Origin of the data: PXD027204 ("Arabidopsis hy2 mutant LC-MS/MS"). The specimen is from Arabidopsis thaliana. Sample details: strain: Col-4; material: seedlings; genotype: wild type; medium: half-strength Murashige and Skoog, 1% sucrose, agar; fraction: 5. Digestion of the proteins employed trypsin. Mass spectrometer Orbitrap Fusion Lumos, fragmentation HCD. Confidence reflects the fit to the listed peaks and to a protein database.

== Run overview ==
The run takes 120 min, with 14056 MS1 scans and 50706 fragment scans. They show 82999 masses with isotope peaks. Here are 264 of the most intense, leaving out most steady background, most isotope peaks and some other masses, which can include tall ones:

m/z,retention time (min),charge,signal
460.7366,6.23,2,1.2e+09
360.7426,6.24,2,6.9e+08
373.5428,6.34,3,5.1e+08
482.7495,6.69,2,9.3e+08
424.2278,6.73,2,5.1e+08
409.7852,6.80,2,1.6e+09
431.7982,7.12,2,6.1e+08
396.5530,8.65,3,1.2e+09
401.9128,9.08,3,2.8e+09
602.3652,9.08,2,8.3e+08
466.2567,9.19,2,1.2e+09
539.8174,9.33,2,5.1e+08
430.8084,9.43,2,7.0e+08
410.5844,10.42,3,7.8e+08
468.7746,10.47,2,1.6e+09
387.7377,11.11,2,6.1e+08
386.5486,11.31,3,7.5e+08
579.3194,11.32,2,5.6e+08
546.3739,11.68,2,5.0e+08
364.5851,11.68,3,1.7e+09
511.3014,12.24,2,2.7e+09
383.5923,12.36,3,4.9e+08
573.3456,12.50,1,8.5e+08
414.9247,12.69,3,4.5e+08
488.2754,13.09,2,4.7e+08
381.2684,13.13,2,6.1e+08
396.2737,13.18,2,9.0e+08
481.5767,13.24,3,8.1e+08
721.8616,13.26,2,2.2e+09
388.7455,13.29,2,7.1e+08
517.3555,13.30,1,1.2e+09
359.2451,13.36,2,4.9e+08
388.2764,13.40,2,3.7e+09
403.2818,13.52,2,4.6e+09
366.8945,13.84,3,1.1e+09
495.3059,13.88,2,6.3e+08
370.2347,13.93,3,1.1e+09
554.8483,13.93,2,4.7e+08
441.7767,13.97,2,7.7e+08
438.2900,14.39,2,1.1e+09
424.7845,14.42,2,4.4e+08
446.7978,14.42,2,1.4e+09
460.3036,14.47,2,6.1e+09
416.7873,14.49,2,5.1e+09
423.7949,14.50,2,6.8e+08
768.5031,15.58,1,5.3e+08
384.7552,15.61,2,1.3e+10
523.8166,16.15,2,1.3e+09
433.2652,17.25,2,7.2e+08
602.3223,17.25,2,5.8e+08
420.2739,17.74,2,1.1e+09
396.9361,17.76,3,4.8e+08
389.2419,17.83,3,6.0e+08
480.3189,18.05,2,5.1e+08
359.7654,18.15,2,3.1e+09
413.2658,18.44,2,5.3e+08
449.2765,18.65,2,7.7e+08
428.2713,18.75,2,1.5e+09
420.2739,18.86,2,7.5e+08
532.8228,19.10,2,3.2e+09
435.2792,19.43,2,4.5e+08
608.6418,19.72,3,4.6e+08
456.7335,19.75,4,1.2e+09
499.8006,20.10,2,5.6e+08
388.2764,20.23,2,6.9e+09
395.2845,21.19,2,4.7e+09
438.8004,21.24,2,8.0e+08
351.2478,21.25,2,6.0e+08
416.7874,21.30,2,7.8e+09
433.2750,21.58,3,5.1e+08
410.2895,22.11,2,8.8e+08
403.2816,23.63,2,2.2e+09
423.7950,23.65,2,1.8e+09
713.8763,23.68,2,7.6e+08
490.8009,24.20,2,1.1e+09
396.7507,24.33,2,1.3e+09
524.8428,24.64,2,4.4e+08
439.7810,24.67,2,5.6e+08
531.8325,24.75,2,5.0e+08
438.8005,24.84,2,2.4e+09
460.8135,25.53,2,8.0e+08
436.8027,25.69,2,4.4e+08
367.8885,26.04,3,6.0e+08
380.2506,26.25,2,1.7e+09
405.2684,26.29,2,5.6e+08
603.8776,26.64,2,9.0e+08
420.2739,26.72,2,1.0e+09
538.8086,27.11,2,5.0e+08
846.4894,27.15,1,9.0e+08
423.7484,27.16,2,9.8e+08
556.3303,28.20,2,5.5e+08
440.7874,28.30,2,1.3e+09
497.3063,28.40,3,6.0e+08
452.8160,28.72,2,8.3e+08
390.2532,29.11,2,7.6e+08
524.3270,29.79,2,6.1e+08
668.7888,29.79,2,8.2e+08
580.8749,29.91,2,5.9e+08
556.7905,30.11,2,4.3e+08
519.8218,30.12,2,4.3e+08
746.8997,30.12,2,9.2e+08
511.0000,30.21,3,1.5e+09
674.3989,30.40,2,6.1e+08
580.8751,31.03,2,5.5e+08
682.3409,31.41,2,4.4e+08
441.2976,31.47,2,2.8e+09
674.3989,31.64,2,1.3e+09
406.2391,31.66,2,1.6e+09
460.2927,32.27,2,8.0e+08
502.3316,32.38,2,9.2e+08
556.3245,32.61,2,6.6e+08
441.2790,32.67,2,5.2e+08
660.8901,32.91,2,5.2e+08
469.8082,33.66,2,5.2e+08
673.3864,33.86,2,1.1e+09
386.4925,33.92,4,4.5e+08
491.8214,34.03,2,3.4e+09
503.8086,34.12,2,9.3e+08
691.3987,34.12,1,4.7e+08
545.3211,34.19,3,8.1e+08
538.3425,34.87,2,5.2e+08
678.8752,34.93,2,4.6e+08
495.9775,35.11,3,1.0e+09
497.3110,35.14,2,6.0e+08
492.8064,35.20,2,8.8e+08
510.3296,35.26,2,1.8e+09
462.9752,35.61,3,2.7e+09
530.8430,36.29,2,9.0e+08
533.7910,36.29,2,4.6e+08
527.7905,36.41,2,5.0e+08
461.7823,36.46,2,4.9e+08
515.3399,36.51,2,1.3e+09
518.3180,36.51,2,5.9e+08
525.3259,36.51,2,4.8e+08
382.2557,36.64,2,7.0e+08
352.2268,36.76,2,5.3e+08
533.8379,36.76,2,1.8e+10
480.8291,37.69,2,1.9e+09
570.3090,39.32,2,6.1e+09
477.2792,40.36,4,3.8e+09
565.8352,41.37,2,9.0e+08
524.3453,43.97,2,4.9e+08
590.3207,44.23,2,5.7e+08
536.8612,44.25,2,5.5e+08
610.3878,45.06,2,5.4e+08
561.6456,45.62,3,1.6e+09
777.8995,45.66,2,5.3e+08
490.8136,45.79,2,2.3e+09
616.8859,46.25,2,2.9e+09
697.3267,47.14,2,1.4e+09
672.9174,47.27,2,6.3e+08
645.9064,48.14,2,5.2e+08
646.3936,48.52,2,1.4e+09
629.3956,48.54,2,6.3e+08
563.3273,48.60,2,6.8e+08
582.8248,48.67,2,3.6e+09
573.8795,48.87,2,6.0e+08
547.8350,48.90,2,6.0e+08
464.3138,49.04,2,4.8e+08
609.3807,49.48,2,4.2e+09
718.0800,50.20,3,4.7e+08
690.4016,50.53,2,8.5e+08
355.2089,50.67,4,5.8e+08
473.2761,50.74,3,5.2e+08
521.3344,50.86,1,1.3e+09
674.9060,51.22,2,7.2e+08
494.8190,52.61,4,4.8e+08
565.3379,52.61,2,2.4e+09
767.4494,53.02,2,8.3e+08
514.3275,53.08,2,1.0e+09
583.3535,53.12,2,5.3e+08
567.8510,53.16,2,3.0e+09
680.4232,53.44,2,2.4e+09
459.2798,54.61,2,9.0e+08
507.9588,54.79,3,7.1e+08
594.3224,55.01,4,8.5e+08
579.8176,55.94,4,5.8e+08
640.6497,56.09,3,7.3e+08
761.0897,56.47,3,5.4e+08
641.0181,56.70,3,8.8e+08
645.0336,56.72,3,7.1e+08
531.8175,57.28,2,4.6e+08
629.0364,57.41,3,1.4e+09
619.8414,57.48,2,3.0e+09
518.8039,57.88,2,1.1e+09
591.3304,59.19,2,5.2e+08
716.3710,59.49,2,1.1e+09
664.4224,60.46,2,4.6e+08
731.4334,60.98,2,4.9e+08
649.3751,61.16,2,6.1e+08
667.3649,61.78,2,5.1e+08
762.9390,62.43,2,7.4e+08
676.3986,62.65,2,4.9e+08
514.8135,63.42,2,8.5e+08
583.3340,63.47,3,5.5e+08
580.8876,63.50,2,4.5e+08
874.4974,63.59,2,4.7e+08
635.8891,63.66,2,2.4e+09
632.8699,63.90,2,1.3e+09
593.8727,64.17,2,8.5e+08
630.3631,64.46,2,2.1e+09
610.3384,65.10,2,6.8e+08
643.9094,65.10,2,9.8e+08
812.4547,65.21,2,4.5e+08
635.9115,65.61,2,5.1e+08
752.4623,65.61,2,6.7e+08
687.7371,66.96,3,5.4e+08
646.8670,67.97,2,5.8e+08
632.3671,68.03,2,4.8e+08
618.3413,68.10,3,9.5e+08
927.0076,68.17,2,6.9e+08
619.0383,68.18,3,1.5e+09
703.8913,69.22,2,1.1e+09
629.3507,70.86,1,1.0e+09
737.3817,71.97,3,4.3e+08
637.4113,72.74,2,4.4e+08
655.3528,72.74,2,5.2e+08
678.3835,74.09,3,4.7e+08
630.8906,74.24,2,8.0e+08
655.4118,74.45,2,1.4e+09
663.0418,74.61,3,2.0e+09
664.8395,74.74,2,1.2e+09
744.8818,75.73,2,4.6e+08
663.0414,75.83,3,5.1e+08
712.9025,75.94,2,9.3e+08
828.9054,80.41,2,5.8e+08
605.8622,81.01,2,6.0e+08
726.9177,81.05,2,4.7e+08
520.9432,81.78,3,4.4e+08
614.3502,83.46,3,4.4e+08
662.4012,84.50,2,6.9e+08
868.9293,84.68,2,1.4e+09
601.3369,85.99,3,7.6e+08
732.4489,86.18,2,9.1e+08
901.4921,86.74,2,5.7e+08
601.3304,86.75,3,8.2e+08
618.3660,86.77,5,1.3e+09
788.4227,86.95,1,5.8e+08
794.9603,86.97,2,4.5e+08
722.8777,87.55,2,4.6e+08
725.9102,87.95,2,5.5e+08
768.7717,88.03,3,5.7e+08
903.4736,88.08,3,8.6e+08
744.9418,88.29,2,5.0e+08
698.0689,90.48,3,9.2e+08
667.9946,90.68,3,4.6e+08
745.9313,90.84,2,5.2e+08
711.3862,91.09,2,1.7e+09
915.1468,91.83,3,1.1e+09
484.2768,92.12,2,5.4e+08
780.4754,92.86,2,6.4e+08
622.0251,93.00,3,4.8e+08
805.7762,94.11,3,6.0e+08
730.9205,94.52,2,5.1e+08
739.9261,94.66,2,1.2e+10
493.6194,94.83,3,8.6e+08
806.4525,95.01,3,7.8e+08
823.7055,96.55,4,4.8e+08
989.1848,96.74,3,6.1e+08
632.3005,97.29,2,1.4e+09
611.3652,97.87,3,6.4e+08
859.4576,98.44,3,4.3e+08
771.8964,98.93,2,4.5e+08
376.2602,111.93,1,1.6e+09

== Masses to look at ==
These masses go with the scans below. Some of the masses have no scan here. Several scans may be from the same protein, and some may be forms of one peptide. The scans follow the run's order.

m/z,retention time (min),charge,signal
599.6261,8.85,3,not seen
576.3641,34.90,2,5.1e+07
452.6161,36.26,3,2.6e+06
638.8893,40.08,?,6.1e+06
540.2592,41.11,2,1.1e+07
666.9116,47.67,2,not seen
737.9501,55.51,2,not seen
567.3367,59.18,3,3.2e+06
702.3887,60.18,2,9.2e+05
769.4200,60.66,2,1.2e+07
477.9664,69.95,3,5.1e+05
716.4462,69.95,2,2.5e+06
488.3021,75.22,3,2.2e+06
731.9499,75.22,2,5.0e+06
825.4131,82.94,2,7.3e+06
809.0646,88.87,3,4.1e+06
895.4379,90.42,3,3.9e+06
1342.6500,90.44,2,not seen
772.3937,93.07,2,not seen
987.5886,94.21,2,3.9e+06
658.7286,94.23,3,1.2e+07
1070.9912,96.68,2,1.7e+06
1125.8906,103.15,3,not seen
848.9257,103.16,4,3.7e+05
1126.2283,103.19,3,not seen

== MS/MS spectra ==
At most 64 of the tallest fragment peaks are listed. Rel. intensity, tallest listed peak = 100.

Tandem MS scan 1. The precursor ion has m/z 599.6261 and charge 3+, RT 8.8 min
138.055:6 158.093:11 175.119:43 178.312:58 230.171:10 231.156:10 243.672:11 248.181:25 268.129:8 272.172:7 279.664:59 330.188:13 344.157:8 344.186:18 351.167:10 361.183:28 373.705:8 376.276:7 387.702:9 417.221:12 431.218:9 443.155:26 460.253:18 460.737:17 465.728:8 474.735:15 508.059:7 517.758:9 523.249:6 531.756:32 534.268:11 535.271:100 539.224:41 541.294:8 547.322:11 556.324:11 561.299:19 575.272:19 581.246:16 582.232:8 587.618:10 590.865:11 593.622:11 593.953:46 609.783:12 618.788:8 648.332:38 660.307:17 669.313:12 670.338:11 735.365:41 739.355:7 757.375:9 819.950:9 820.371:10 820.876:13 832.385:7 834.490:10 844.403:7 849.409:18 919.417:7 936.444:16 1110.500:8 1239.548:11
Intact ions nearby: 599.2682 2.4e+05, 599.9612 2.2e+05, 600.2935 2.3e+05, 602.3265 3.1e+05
Candidate: [+229.1629]-RGDESSSNSSTVGER
Probability: 99%
Source protein: Cell division control protein 48 homolog B (CDC48B, Q9ZPR1)
Peak annotations:
- 175.12: y1
- 361.18: y3
- 460.25: y4
- 561.30: y5
- 648.33: y6
- 735.37: y7
- 849.41: y8
- 936.44: y9
- 1110.50: y11
- 1239.55: y12
- 279.66: b3²⁺
- 344.19: b4²⁺
- 387.70: b5²⁺
- 431.22: b6²⁺
- 474.74: b7²⁺
- 531.76: b8²⁺
- 575.27: b9²⁺
- 618.79: b10²⁺
- 669.31: b11²⁺
- 158.09: y1-NH3
- 344.16: y3-NH3
- 832.39: y8-NH3
- 919.42: y9-NH3
- 541.29: b3-NH3
- 670.34: b4-NH3
- 757.38: b5-NH3
- 844.40: b6-NH3
- 465.73: b7-H2O²⁺
- 609.78: b10-H2O²⁺
- 660.31: b11-H2O²⁺
- 593.62: parent-H2O³⁺
- 593.95: parent-NH3³⁺
- 230.17: whole tag

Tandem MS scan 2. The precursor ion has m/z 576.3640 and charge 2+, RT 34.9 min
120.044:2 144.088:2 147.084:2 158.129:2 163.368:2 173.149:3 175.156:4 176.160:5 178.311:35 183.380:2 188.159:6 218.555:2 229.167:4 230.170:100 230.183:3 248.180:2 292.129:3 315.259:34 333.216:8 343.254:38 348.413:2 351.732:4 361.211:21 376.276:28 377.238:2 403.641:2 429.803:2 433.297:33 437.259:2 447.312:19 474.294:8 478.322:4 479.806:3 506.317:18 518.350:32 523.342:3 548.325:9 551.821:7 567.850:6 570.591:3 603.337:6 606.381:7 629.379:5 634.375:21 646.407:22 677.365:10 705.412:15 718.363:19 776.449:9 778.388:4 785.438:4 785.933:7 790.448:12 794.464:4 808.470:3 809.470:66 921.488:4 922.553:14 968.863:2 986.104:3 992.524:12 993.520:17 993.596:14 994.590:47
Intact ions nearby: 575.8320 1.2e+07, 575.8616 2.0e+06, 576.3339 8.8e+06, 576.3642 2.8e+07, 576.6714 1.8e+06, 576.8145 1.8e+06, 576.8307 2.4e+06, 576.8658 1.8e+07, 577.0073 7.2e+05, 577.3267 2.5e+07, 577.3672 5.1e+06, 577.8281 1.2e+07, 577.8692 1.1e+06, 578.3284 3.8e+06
Candidate: unknown

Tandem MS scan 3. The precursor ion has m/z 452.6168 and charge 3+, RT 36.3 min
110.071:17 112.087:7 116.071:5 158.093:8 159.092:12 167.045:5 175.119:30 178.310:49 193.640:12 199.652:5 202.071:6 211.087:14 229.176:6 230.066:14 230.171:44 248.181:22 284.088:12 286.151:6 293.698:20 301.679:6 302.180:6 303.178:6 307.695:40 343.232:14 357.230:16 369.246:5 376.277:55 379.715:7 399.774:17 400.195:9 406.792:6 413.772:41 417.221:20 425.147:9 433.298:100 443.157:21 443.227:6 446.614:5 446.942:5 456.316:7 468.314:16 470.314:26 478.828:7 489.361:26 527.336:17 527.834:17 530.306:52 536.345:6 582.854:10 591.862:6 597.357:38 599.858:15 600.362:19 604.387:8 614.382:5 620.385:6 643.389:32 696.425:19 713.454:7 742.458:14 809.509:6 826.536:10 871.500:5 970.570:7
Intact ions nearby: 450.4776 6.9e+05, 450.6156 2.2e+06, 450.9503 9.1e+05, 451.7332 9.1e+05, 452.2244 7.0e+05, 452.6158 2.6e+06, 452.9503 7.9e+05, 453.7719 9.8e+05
Candidate: [+229.1629]-RVEVILNQR
Probability: 99%
Source protein: hypothetical protein (AT9943_LOCUS12701, A0A7G2EQ42)
Peak annotations:
- 175.12: y1
- 303.18: y2
- 417.22: y3
- 530.31: y4
- 643.39: y5
- 742.46: y6
- 871.50: y7
- 970.57: y8
- 193.64: b1²⁺
- 614.38: b3
- 307.70: b3²⁺
- 713.45: b4
- 357.23: b4²⁺
- 826.54: b5
- 413.77: b5²⁺
- 470.31: b6²⁺
- 527.34: b7²⁺
- 158.09: y1-NH3
- 286.15: y2-NH3
- 400.20: y3-NH3
- 468.31: b2-NH3
- 597.36: b3-NH3
- 696.43: b4-NH3
- 809.51: b5-NH3
- 582.85: b8-NH3²⁺
- 446.61: parent-H2O³⁺
- 446.94: parent-NH3³⁺
- 112.09: imm. R-NH3
- 230.17: whole tag
- 527.83: b7²⁺ isotope

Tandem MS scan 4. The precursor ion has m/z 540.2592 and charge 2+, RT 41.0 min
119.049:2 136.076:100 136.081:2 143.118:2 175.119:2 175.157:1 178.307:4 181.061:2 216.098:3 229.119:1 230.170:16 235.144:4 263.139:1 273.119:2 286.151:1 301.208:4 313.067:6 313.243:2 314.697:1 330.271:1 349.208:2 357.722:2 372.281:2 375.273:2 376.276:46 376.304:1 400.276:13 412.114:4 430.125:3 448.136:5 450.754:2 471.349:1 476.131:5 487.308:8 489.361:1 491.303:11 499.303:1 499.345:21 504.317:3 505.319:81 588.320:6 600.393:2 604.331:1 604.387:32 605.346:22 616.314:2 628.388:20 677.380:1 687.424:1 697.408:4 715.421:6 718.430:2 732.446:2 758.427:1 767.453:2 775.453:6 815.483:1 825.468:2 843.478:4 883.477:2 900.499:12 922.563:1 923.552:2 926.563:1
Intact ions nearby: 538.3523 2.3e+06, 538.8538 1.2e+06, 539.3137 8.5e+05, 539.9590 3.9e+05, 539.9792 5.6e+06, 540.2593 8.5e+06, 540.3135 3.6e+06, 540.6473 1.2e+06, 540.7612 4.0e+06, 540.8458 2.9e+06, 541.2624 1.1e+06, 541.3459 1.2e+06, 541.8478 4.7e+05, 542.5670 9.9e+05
Candidate: unidentified

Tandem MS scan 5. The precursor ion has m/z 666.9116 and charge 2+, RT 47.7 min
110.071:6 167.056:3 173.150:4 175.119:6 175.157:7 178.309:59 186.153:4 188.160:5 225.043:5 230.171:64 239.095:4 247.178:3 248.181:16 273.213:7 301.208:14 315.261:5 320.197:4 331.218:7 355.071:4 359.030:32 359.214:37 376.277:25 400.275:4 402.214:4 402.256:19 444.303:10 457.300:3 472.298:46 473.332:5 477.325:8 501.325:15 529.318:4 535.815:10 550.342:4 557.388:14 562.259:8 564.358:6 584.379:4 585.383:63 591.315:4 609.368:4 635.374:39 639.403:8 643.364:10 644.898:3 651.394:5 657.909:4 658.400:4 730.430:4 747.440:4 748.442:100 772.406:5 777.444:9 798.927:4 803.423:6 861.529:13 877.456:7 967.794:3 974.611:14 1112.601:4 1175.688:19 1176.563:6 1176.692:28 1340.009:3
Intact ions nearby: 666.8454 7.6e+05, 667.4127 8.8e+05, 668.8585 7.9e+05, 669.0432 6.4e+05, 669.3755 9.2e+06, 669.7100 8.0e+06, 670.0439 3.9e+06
Candidate: [+229.1629]-ELLPSSTK[+229.1629]
Probability: 98%
Source protein: Pectin acetylesterase 6 (PAE6, Q84JS1)
Peak annotations:
- 376.28: y1
- 477.33: y2
- 564.36: y3
- 651.39: y4
- 748.44: y5
- 861.53: y6
- 974.61: y7
- 359.21: b1
- 472.30: b2
- 585.38: b3
- 730.43: y5-H2O
- 331.22: a1
- 444.30: a2
- 557.39: a3
- 657.91: parent-H2O²⁺
- 658.40: parent-NH3²⁺
- 230.17: whole tag

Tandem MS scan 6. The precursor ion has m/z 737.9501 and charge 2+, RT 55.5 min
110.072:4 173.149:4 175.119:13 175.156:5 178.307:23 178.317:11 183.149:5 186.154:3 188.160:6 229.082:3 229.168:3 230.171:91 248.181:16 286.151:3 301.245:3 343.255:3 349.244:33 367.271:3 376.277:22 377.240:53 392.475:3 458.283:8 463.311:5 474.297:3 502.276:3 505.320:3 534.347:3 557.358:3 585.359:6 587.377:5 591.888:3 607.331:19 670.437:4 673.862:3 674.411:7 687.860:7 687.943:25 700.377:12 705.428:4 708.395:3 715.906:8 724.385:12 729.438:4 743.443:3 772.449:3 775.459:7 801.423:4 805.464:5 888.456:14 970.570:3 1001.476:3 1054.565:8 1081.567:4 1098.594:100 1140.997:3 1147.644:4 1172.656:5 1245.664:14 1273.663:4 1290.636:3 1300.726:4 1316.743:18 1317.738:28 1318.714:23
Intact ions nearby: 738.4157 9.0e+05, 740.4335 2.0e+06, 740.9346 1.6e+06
Candidate: unidentified
Several fragments fit a peptide of similar m/z: [+229.1629]-FPISTPTAGAQR, 2+, precursor 737.92. Ions: y1 175.12, y5 502.28, b3 587.38, b4 674.41, y7 700.38, b5 775.46, y8 801.42, y9 888.46, y11 1098.59, b10 1172.66

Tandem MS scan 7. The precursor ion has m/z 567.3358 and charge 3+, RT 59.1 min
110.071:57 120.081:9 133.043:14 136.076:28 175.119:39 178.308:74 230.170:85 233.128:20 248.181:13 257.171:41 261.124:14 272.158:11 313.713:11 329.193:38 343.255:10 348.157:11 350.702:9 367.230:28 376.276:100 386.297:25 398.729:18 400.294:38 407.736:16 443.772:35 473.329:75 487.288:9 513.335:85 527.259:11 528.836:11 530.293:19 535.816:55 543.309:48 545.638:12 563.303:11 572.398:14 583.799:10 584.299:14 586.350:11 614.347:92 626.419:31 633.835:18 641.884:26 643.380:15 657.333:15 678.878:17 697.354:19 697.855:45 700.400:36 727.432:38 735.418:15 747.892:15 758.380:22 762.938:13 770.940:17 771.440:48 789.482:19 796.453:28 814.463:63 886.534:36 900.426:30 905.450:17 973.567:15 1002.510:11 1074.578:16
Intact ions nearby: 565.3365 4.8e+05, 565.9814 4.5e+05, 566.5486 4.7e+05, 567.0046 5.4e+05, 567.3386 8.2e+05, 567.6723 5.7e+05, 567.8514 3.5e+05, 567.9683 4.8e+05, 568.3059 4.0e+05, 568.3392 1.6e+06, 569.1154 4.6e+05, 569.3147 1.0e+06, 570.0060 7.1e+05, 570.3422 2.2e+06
Candidate: [+229.1629]-GAGQALSPYLHK[+229.1629]
Probability: 99%
Source protein: Tonoplast dicarboxylate transporter (TDT, Q8LG88)
Peak annotations:
- 376.28: y1
- 513.34: y2
- 257.17: y2²⁺
- 626.42: y3
- 313.71: y3²⁺
- 789.48: y4
- 886.53: y5
- 443.77: y5²⁺
- 973.57: y6
- 487.29: y6²⁺
- 643.38: y9²⁺
- 543.31: b4
- 614.35: b5
- 727.43: b6
- 814.46: b7
- 1074.58: b9
- 796.45: b7-H2O
- 586.35: a5
- 233.13: int PY-CO
- 261.12: int PY
- 272.16: int ALS
- 348.16: int SPY
- 110.07: imm. H
- 136.08: imm. Y
- 230.17: whole tag
Probably mixed in: [+229.1629]-HYLGPFTNVDGPR, 3+, precursor 567.97. Ions: y1 175.12, y3 329.19, b2 530.29, y6 657.33, b4 700.40, y7 758.38, y8 905.45

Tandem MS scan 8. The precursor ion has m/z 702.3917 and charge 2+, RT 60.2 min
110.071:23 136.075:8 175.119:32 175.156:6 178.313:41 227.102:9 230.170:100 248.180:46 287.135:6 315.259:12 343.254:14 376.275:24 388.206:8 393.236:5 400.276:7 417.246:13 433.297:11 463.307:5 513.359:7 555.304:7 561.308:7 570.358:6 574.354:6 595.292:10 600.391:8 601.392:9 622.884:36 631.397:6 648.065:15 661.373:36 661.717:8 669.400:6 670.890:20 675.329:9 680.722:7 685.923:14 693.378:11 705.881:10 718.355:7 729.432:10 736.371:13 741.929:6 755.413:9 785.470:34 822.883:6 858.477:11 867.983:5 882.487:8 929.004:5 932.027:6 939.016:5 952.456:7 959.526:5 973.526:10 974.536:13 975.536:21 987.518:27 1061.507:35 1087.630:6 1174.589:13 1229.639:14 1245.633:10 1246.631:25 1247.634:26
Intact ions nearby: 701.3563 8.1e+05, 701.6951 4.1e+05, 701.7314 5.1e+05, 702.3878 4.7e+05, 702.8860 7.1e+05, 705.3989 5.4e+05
Candidate: no peptide assigned

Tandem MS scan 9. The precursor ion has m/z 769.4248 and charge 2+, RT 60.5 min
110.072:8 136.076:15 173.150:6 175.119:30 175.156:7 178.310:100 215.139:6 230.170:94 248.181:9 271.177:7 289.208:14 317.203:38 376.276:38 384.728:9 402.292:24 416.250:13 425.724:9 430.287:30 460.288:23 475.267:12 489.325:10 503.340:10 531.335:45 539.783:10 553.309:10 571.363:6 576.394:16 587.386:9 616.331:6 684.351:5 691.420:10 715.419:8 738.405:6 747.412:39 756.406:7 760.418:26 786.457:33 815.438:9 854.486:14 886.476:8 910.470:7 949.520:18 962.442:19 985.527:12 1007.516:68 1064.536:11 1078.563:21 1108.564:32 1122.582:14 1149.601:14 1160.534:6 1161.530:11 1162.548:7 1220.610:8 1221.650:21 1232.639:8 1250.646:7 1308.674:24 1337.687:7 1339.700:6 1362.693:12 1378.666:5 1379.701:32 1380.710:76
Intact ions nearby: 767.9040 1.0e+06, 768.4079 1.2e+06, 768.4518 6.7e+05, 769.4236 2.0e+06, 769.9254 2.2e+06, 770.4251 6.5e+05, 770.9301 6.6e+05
Candidate: [+229.1629]-SITPSAYEATLR
Probability: 99%
Source protein: Golgin candidate 5 (GC5, Q0WVL7)
Peak annotations:
- 175.12: y1
- 460.29: y4
- 910.47: y8
- 1007.52: y9
- 1108.56: y10
- 1221.65: y11
- 317.20: b1
- 430.29: b2
- 531.34: b3
- 715.42: b5
- 786.46: b6
- 949.52: b7
- 1078.56: b8
- 1149.60: b9
- 1250.65: b10
- 271.18: y2-NH3
- 1232.64: b10-H2O
- 289.21: a1
- 402.29: a2
- 503.34: a3
- 760.42: parent-H2O²⁺
- 215.14: int IT
- 136.08: imm. Y
- 230.17: whole tag

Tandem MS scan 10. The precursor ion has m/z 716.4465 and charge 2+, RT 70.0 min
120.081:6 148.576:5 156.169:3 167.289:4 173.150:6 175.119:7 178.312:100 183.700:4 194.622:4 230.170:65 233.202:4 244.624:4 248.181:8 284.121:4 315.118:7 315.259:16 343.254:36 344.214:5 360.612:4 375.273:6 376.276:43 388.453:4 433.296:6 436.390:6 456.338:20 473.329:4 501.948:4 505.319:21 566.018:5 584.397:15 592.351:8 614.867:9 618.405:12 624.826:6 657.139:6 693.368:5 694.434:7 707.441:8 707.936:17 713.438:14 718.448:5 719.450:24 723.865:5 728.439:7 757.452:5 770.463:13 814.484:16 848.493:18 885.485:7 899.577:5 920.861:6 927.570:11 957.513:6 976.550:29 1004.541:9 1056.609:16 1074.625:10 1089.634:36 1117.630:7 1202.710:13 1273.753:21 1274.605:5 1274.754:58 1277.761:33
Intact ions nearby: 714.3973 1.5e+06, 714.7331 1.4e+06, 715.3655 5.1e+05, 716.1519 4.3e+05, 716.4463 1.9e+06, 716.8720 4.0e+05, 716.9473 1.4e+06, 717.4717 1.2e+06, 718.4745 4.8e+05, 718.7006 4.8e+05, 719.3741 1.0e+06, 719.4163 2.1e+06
Candidate: [+229.1629]-LLQETIEK[+229.1629]
Probability: 99%
Source protein: Golgin candidate 5 (GC5, Q0WVL7)
Peak annotations:
- 376.28: y1
- 505.32: y2
- 618.41: y3
- 719.45: y4
- 848.49: y5
- 976.55: y6
- 1089.63: y7
- 343.25: b1
- 456.34: b2
- 584.40: b3
- 713.44: b4
- 814.48: b5
- 927.57: b6
- 1056.61: b7
- 315.26: a1
- 899.58: a6
- 707.44: parent-H2O²⁺
- 707.94: parent-NH3²⁺
- 230.17: whole tag

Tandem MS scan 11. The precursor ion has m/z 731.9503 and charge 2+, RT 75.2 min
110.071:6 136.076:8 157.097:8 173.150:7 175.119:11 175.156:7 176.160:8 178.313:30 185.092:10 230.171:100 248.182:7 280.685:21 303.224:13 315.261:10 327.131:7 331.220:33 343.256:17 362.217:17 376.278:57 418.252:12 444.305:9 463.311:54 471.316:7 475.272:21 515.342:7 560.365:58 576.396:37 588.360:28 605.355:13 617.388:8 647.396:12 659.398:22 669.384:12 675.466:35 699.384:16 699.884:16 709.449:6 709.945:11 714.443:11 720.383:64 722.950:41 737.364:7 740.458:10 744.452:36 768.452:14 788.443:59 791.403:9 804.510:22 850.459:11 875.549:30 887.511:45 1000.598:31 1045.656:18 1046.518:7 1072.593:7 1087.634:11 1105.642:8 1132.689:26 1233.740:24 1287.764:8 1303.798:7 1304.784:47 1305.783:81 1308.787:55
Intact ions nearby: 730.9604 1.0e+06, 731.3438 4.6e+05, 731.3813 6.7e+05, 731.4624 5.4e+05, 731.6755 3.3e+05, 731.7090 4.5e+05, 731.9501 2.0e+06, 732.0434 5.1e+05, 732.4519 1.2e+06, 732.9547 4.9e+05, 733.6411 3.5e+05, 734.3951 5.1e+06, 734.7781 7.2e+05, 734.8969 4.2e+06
Candidate: [+229.1629]-TSGLAEVLSK[+229.1629]
Probability: 99%
Source protein: Tonoplast dicarboxylate transporter (TDT, Q8LG88)
Peak annotations:
- 376.28: y1
- 463.31: y2
- 576.40: y3
- 675.47: y4
- 804.51: y5
- 875.55: y6
- 1045.66: y8
- 1132.69: y9
- 331.22: b1
- 418.25: b2
- 475.27: b3
- 588.36: b4
- 659.40: b5
- 788.44: b6
- 887.51: b7
- 1000.60: b8
- 1087.63: b9
- 303.22: a1
- 560.37: a4
- 722.95: parent-H2O²⁺
- 230.17: whole tag

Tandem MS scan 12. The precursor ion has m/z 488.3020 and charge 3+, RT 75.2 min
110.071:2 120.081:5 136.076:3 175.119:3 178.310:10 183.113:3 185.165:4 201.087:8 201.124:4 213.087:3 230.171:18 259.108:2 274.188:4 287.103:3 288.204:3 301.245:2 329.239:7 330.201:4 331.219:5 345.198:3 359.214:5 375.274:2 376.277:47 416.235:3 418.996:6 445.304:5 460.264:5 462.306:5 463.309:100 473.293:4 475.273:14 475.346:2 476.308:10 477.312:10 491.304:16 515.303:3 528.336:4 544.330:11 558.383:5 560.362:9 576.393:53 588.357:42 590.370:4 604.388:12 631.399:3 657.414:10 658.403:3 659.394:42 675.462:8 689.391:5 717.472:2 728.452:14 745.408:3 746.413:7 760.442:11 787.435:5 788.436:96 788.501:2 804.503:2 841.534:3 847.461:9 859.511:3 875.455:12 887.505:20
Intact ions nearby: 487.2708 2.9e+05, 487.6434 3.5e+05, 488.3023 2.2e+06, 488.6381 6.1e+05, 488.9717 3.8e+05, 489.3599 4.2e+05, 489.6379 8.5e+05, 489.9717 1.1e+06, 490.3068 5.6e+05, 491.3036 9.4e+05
Same neutral mass as scan 11, in a different charge state and at about the same time. Shared peaks include scan 11's b5, b6, b7, y1, y2, y3, y4 and y5.
Candidate: [+229.1629]-TSGLAEVLSK[+229.1629]
Probability: 99%
Source protein: Tonoplast dicarboxylate transporter (TDT, Q8LG88)
Peak annotations:
- 376.28: y1
- 463.31: y2
- 576.39: y3
- 675.46: y4
- 804.50: y5
- 331.22: b1
- 475.27: b3
- 588.36: b4
- 659.39: b5
- 788.44: b6
- 887.51: b7
- 558.38: y3-H2O
- 560.36: a4
- 631.40: a5
- 760.44: a6
- 859.51: a7
- 183.11: int LS-H2O
- 201.09: int AE
- 201.12: int LS
- 230.17: whole tag

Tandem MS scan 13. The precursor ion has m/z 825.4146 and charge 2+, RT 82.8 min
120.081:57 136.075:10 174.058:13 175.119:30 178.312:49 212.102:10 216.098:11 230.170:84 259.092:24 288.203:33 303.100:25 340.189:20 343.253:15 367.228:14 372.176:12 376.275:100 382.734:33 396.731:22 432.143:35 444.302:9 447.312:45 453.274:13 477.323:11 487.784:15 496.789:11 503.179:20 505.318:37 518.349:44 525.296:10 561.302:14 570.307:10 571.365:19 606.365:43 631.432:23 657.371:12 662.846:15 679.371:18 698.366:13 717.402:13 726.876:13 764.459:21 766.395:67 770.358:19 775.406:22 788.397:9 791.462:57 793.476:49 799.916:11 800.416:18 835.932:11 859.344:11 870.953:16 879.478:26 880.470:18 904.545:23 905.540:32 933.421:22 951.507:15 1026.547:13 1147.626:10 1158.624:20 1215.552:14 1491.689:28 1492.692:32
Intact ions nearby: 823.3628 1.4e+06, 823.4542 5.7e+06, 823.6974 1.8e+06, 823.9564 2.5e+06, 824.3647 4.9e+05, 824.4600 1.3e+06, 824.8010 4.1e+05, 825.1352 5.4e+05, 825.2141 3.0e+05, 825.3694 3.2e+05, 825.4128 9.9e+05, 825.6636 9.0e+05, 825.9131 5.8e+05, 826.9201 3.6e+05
Candidate: [+42.0106]-MEEADQLC[+57.0215]LAAK[+229.1629]
Probability: 90%
Source protein: Protein arginine N-methyltransferase 2 (At5g65860, Q2V2U9)
Peak annotations:
- 376.28: y1
- 447.31: y2
- 518.35: y3
- 631.43: y4
- 791.46: y5
- 904.55: y6
- 1147.63: y8
- 174.06: b1
- 303.10: b2
- 432.14: b3
- 503.18: b4
- 859.34: b7
- 230.17: whole tag

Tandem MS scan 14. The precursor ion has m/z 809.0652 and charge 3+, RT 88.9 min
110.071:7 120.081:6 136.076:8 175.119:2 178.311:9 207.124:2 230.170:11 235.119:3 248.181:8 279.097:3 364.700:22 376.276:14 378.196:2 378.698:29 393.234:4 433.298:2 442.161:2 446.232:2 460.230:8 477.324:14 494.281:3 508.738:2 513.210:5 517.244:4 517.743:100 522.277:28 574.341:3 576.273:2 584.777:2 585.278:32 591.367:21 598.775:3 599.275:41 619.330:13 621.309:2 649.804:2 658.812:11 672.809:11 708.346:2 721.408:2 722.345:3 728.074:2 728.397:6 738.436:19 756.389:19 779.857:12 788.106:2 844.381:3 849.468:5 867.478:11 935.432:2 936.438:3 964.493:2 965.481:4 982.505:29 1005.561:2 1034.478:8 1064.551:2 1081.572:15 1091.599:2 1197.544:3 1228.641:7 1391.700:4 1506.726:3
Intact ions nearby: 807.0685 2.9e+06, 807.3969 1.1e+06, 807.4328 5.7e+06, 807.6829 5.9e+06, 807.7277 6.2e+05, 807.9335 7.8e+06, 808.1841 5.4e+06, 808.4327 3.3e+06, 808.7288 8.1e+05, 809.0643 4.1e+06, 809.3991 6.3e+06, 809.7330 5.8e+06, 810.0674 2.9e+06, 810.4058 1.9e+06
Candidate: [+229.1629]-YEPHYDYFVDEFNTK[+229.1629]
Probability: 99%
Source protein: Probable prolyl 4-hydroxylase 3 (P4H3, Q9LN20)
Peak annotations:
- 376.28: y1
- 477.32: y2
- 591.37: y3
- 738.44: y4
- 867.48: y5
- 982.51: y6
- 1081.57: y7
- 1228.64: y8
- 1391.70: y9
- 1506.73: y10
- 393.23: b1
- 522.28: b2
- 619.33: b3
- 756.39: b4
- 378.70: b4²⁺
- 460.23: b5²⁺
- 1034.48: b6
- 517.74: b6²⁺
- 1197.54: b7
- 599.28: b7²⁺
- 672.81: b8²⁺
- 722.35: b9²⁺
- 779.86: b10²⁺
- 844.38: b11²⁺
- 574.34: y3-NH3
- 721.41: y4-NH3
- 849.47: y5-H2O
- 964.49: y6-H2O
- 965.48: y6-NH3
- 1064.55: y7-NH3
- 508.74: b6-H2O²⁺
- 494.28: a2
- 728.40: a4
- 207.12: int PH-CO
- 235.12: int PH
- 279.10: int YD
- 442.16: int YDY
- 513.21: int PHYD
- 110.07: imm. H
- 120.08: imm. F
- 136.08: imm. Y
- 230.17: whole tag

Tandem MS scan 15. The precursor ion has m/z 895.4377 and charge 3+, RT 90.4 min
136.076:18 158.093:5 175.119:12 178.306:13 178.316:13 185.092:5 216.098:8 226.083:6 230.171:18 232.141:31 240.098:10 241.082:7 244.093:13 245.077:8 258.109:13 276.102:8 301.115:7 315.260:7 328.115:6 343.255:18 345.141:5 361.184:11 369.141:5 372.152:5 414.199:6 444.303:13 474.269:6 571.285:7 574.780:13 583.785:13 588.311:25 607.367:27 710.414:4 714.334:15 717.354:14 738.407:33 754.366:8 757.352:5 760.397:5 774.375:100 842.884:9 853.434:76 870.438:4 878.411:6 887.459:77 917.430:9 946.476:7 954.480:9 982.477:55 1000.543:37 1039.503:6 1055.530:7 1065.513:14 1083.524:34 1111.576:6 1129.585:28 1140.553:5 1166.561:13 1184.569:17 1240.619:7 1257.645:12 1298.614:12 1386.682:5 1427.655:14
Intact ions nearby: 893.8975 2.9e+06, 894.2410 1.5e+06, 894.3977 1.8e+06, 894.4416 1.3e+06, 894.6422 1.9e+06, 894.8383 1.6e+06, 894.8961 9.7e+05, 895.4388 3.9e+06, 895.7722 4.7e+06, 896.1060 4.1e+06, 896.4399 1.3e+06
Candidate: [+229.1629]-ITYMDETTNEQEILGENLEGR
Probability: 99%
Source protein: Golgin candidate 5 (GC5, Q0WVL7)
Peak annotations:
- 175.12: y1
- 232.14: y2
- 361.18: y3
- 474.27: y4
- 588.31: y5
- 717.35: y6
- 774.38: y7
- 887.46: y8
- 1000.54: y9
- 1129.59: y10
- 1257.65: y11
- 1386.68: y12
- 343.26: b1
- 444.30: b2
- 607.37: b3
- 738.41: b4
- 853.43: b5
- 982.48: b6
- 1083.52: b7
- 1184.57: b8
- 1298.61: b9
- 1427.66: b10
- 158.09: y1-NH3
- 571.29: y5-NH3
- 757.35: y7-NH3
- 870.44: y8-NH3
- 1111.58: y10-H2O
- 1240.62: y11-NH3
- 1065.51: b7-H2O
- 1166.56: b8-H2O
- 315.26: a1
- 710.41: a4
- 954.48: a6
- 1055.53: a7
- 216.10: int TN
- 226.08: int NE-H2O
- 240.10: int EQ-H2O
- 244.09: int NE
- 245.08: int DE
- 258.11: int EQ
- 301.12: int GEN
- 345.14: int TNE
- 372.15: int NEQ
- 414.20: int LGEN
- 136.08: imm. Y
- 230.17: whole tag

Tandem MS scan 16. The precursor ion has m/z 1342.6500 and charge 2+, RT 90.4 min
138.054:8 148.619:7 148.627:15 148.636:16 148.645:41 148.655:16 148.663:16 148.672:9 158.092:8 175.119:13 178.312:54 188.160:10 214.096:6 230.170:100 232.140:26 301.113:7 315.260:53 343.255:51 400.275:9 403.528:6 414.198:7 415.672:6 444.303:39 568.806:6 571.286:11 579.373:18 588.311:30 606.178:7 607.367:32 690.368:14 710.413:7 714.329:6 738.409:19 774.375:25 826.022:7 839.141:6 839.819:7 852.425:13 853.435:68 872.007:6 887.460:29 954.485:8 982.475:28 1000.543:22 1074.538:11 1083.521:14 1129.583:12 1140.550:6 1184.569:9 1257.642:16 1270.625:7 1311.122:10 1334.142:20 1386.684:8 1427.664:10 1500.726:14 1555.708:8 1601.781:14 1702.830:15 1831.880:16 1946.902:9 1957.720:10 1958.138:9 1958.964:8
Same neutral mass as scan 15, in a different charge state and at about the same time. Shared peaks include scan 15's y2, y5, y7, y8, y9, y10, y11 and y12.
Candidate: [+229.1629]-ITYMDETTNEQEILGENLEGR
Probability: 99%
Source protein: Golgin candidate 5 (GC5, Q0WVL7)
Peak annotations:
- 175.12: y1
- 232.14: y2
- 588.31: y5
- 774.38: y7
- 887.46: y8
- 1000.54: y9
- 1129.58: y10
- 1257.64: y11
- 1386.68: y12
- 1500.73: y13
- 1601.78: y14
- 1702.83: y15
- 1831.88: y16
- 1946.90: y17
- 343.26: b1
- 444.30: b2
- 607.37: b3
- 738.41: b4
- 853.44: b5
- 982.48: b6
- 1083.52: b7
- 1184.57: b8
- 1427.66: b10
- 1555.71: b11
- 158.09: y1-NH3
- 571.29: y5-NH3
- 315.26: a1
- 579.37: a3
- 710.41: a4
- 954.49: a6
- 1334.14: parent-NH3²⁺
- 301.11: int GEN
- 414.20: int LGEN
- 230.17: whole tag

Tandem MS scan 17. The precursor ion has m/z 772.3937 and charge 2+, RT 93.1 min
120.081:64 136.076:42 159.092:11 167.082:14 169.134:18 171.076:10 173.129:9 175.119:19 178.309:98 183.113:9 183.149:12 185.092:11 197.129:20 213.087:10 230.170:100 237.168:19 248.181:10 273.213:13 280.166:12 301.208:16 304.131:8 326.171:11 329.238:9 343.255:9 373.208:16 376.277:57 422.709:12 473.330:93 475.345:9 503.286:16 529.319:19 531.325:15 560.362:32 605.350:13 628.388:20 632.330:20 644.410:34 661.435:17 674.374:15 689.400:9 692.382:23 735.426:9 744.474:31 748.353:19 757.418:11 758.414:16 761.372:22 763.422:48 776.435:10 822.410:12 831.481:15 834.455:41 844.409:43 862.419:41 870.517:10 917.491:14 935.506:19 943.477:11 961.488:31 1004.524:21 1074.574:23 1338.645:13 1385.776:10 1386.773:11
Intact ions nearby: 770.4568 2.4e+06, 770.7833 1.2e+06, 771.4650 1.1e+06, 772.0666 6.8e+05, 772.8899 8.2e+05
Candidate: no peptide assigned

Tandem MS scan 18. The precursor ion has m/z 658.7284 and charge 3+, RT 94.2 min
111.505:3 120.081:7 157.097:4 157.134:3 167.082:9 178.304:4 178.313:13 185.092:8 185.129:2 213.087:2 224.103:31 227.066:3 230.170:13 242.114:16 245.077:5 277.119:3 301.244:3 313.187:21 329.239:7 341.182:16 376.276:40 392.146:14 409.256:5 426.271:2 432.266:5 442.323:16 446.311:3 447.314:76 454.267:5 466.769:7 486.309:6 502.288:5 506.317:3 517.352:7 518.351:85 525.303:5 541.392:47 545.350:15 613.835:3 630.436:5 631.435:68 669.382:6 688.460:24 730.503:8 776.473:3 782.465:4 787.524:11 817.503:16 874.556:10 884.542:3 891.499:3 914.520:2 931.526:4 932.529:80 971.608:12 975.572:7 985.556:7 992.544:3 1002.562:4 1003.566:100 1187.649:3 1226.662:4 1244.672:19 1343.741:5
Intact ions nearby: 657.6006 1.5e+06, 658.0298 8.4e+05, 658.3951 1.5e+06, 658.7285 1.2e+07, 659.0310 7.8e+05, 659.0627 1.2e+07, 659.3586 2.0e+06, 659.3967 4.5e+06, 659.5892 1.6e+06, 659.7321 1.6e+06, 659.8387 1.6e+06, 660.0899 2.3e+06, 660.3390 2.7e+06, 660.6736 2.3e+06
Candidate: [+229.1629]-VLVFEDAPSGVLAAK[+229.1629]
Probability: 99%
Source protein: (DL)-glycerol-3-phosphatase 2 (GPP2, Q8VZP1)
Peak annotations:
- 376.28: y1
- 447.31: y2
- 518.35: y3
- 631.44: y4
- 730.50: y5
- 787.52: y6
- 874.56: y7
- 971.61: y8
- 486.31: y8²⁺
- 329.24: b1
- 442.32: b2
- 541.39: b3
- 688.46: b4
- 817.50: b5
- 932.53: b6
- 1003.57: b7
- 1187.65: b9
- 1244.67: b10
- 1343.74: b11
- 914.52: b6-H2O
- 985.56: b7-H2O
- 1226.66: b10-H2O
- 301.24: a1
- 975.57: a7
- 157.10: int GV
- 157.13: int LA-CO
- 167.08: int PS-H2O
- 185.09: int PS
- 185.13: int LA
- 224.10: int PSG-H2O
- 227.07: int ED-H2O
- 242.11: int PSG
- 245.08: int ED
- 277.12: int FE
- 341.18: int PSGV
- 392.15: int FED
- 454.27: int PSGVL
- 525.30: int PSGVLA
- 120.08: imm. F
- 230.17: whole tag

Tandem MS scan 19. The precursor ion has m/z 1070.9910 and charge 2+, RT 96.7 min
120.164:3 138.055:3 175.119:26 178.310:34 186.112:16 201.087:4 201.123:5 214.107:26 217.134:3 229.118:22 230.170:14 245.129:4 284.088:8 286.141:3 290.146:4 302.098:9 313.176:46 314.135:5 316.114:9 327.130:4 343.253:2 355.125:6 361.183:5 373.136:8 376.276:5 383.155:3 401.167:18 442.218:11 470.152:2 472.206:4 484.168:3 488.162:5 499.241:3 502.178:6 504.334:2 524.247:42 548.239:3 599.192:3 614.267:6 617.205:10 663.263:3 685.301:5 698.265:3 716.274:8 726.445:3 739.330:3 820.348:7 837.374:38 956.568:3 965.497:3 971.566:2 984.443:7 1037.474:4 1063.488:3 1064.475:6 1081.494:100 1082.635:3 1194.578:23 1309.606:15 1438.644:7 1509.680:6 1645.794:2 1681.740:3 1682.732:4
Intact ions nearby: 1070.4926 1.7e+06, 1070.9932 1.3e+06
Candidate: not identified

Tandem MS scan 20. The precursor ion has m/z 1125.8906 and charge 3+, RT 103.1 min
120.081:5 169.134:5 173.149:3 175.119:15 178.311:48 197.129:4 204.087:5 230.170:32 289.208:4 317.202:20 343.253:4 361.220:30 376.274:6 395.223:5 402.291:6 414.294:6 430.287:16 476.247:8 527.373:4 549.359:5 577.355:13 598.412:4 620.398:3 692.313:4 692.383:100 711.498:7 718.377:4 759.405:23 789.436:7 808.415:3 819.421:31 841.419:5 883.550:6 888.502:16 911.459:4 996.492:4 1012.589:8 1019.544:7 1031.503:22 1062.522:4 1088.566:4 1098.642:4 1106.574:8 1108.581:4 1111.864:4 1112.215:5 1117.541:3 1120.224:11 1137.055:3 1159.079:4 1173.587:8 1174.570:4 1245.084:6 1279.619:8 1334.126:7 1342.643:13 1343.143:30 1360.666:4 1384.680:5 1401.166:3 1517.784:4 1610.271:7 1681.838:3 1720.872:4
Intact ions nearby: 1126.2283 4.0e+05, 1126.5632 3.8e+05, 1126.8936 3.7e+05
Candidate: [+229.1629]-SLFDPVMSFMGNTSDEK[+229.1629]PDTLEDSVR
Probability: 99%
Source protein: Golgin candidate 5 (GC5, Q0WVL7)
Peak annotations:
- 175.12: y1
- 361.22: y3
- 476.25: y4
- 718.38: y6
- 819.42: y7
- 1031.50: y9
- 759.41: y11²⁺
- 996.49: y16²⁺
- 1342.64: y22²⁺
- 317.20: b1
- 430.29: b2
- 577.36: b3
- 692.38: b4
- 789.44: b5
- 888.50: b6
- 1019.54: b7
- 1106.57: b8
- 1384.68: b10
- 1334.13: y22-NH3²⁺
- 1088.57: b8-H2O
- 289.21: a1
- 402.29: a2
- 549.36: a3
- 169.13: int PV-CO
- 197.13: int PV
- 120.08: imm. F
- 230.17: whole tag
- 1343.14: y22²⁺ isotope

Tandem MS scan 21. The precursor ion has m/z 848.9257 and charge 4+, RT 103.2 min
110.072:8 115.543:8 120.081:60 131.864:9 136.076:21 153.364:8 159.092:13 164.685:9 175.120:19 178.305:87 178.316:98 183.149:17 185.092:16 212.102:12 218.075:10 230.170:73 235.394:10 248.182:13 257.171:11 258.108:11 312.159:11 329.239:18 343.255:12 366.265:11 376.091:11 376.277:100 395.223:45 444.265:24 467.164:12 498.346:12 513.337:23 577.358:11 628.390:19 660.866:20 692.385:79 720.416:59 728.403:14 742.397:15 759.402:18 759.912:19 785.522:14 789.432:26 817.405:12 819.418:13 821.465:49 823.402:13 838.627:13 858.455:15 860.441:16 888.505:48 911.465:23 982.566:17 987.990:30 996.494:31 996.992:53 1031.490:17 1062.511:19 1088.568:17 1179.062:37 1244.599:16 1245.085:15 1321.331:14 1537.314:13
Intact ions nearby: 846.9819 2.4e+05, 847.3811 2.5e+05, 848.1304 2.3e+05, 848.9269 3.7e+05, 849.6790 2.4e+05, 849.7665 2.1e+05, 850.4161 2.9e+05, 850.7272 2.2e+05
Candidate: [+229.1629]-SLFDPVMSFM[+15.9949]GNTSDEK[+229.1629]PDTLEDSVR isolated at M+1
Probability: 60%
Other contenders: [+229.1629]-SLFDPVM[+15.9949]SFMGNTSDEK[+229.1629]PDTLEDSVR isolated at M+1 (prob. 30%)
Source protein: Golgin candidate 5 (GC5, Q0WVL7)
Peak annotations for the leading candidate:
- 175.12: y1
- 819.42: y7
- 1031.49: y9
- 759.40: y11²⁺
- 860.44: y13²⁺
- 996.49: y16²⁺
- 577.36: b3
- 692.39: b4
- 789.43: b5
- 888.51: b6
- 987.99: y16-NH3²⁺
- 1088.57: b8-H2O
- 120.08: imm. F
- 230.17: whole tag
- 996.99: y16²⁺ isotope

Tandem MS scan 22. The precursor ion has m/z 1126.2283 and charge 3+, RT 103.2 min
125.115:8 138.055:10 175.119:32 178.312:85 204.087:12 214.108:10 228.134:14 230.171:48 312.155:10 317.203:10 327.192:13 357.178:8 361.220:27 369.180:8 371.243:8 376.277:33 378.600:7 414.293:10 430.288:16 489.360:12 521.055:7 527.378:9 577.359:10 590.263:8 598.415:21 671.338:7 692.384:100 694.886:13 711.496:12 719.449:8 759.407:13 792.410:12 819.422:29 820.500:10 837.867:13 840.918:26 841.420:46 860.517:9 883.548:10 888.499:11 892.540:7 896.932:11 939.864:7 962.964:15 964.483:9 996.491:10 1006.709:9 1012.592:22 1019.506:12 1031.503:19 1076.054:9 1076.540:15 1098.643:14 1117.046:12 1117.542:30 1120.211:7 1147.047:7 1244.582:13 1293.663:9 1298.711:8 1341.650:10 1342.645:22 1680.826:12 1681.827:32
Candidate: [+229.1629]-SLFDPVMSFMGNTSDEK[+229.1629]PDTLEDSVR isolated at M+1
Probability: 90%
Source protein: Golgin candidate 5 (GC5, Q0WVL7)
Peak annotations:
- 175.12: y1
- 361.22: y3
- 819.42: y7
- 1031.50: y9
- 694.89: y10²⁺
- 759.41: y11²⁺
- 996.49: y16²⁺
- 1244.58: y20²⁺
- 1342.65: y22²⁺
- 317.20: b1
- 430.29: b2
- 577.36: b3
- 692.38: b4
- 888.50: b6
- 1120.21: parent-NH3³⁺
- 312.16: int DPV
- 230.17: whole tag

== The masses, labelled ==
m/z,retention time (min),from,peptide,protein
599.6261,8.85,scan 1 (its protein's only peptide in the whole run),[+229.1629]-RGDESSSNSSTVGER,CDC48B (rests on one peptide)
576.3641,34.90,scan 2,not assigned,-
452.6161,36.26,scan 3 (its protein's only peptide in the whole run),[+229.1629]-RVEVILNQR,hypothetical protein (A0A7G2EQ42) (rests on one peptide)
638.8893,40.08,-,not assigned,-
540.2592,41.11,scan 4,not assigned,-
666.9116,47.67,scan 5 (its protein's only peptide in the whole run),[+229.1629]-ELLPSSTK[+229.1629],PAE6 (rests on one peptide)
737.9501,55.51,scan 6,not assigned,-
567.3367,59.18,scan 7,[+229.1629]-GAGQALSPYLHK[+229.1629],TDT
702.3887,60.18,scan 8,not assigned,-
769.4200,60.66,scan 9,[+229.1629]-SITPSAYEATLR,GC5
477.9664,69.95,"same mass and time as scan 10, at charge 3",[+229.1629]-LLQETIEK[+229.1629],GC5
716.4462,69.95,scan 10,[+229.1629]-LLQETIEK[+229.1629],GC5
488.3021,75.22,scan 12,[+229.1629]-TSGLAEVLSK[+229.1629],TDT
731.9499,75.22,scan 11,[+229.1629]-TSGLAEVLSK[+229.1629],TDT
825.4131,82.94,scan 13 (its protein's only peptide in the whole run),[+42.0106]-MEEADQLC[+57.0215]LAAK[+229.1629],Protein arginine N-methyltransferase 2 (Q2V2U9) (rests on one peptide)
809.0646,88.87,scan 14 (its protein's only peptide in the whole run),[+229.1629]-YEPHYDYFVDEFNTK[+229.1629],P4H3 (rests on one peptide)
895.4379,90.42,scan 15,[+229.1629]-ITYMDETTNEQEILGENLEGR,GC5
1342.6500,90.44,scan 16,[+229.1629]-ITYMDETTNEQEILGENLEGR,GC5
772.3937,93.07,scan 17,not assigned,-
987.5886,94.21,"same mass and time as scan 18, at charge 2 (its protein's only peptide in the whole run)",[+229.1629]-VLVFEDAPSGVLAAK[+229.1629],GPP2 (rests on one peptide)
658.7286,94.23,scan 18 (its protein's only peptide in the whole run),[+229.1629]-VLVFEDAPSGVLAAK[+229.1629],GPP2 (rests on one peptide)
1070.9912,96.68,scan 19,not assigned,-
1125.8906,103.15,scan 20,[+229.1629]-SLFDPVMSFMGNTSDEK[+229.1629]PDTLEDSVR,GC5
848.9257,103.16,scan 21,[+229.1629]-SLFDPVMSFM[+15.9949]GNTSDEK[+229.1629]PDTLEDSVR isolated at M+1 (site uncertain),GC5
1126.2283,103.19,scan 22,[+229.1629]-SLFDPVMSFMGNTSDEK[+229.1629]PDTLEDSVR isolated at M+1,GC5

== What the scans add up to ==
- Scans 7, 11 and 12: 2 peptides of Tonoplast dicarboxylate transporter (TDT, Q8LG88). These scans cover residues 291-302 and 408-417 of its 540 residues.
- Scans 9, 10, 15, 16, 20, 21 and 22: 4 peptides of Golgin candidate 5 (GC5, Q0WVL7). These scans cover residues 64-89, 230-250, 507-514 and 847-858 of its 956 residues.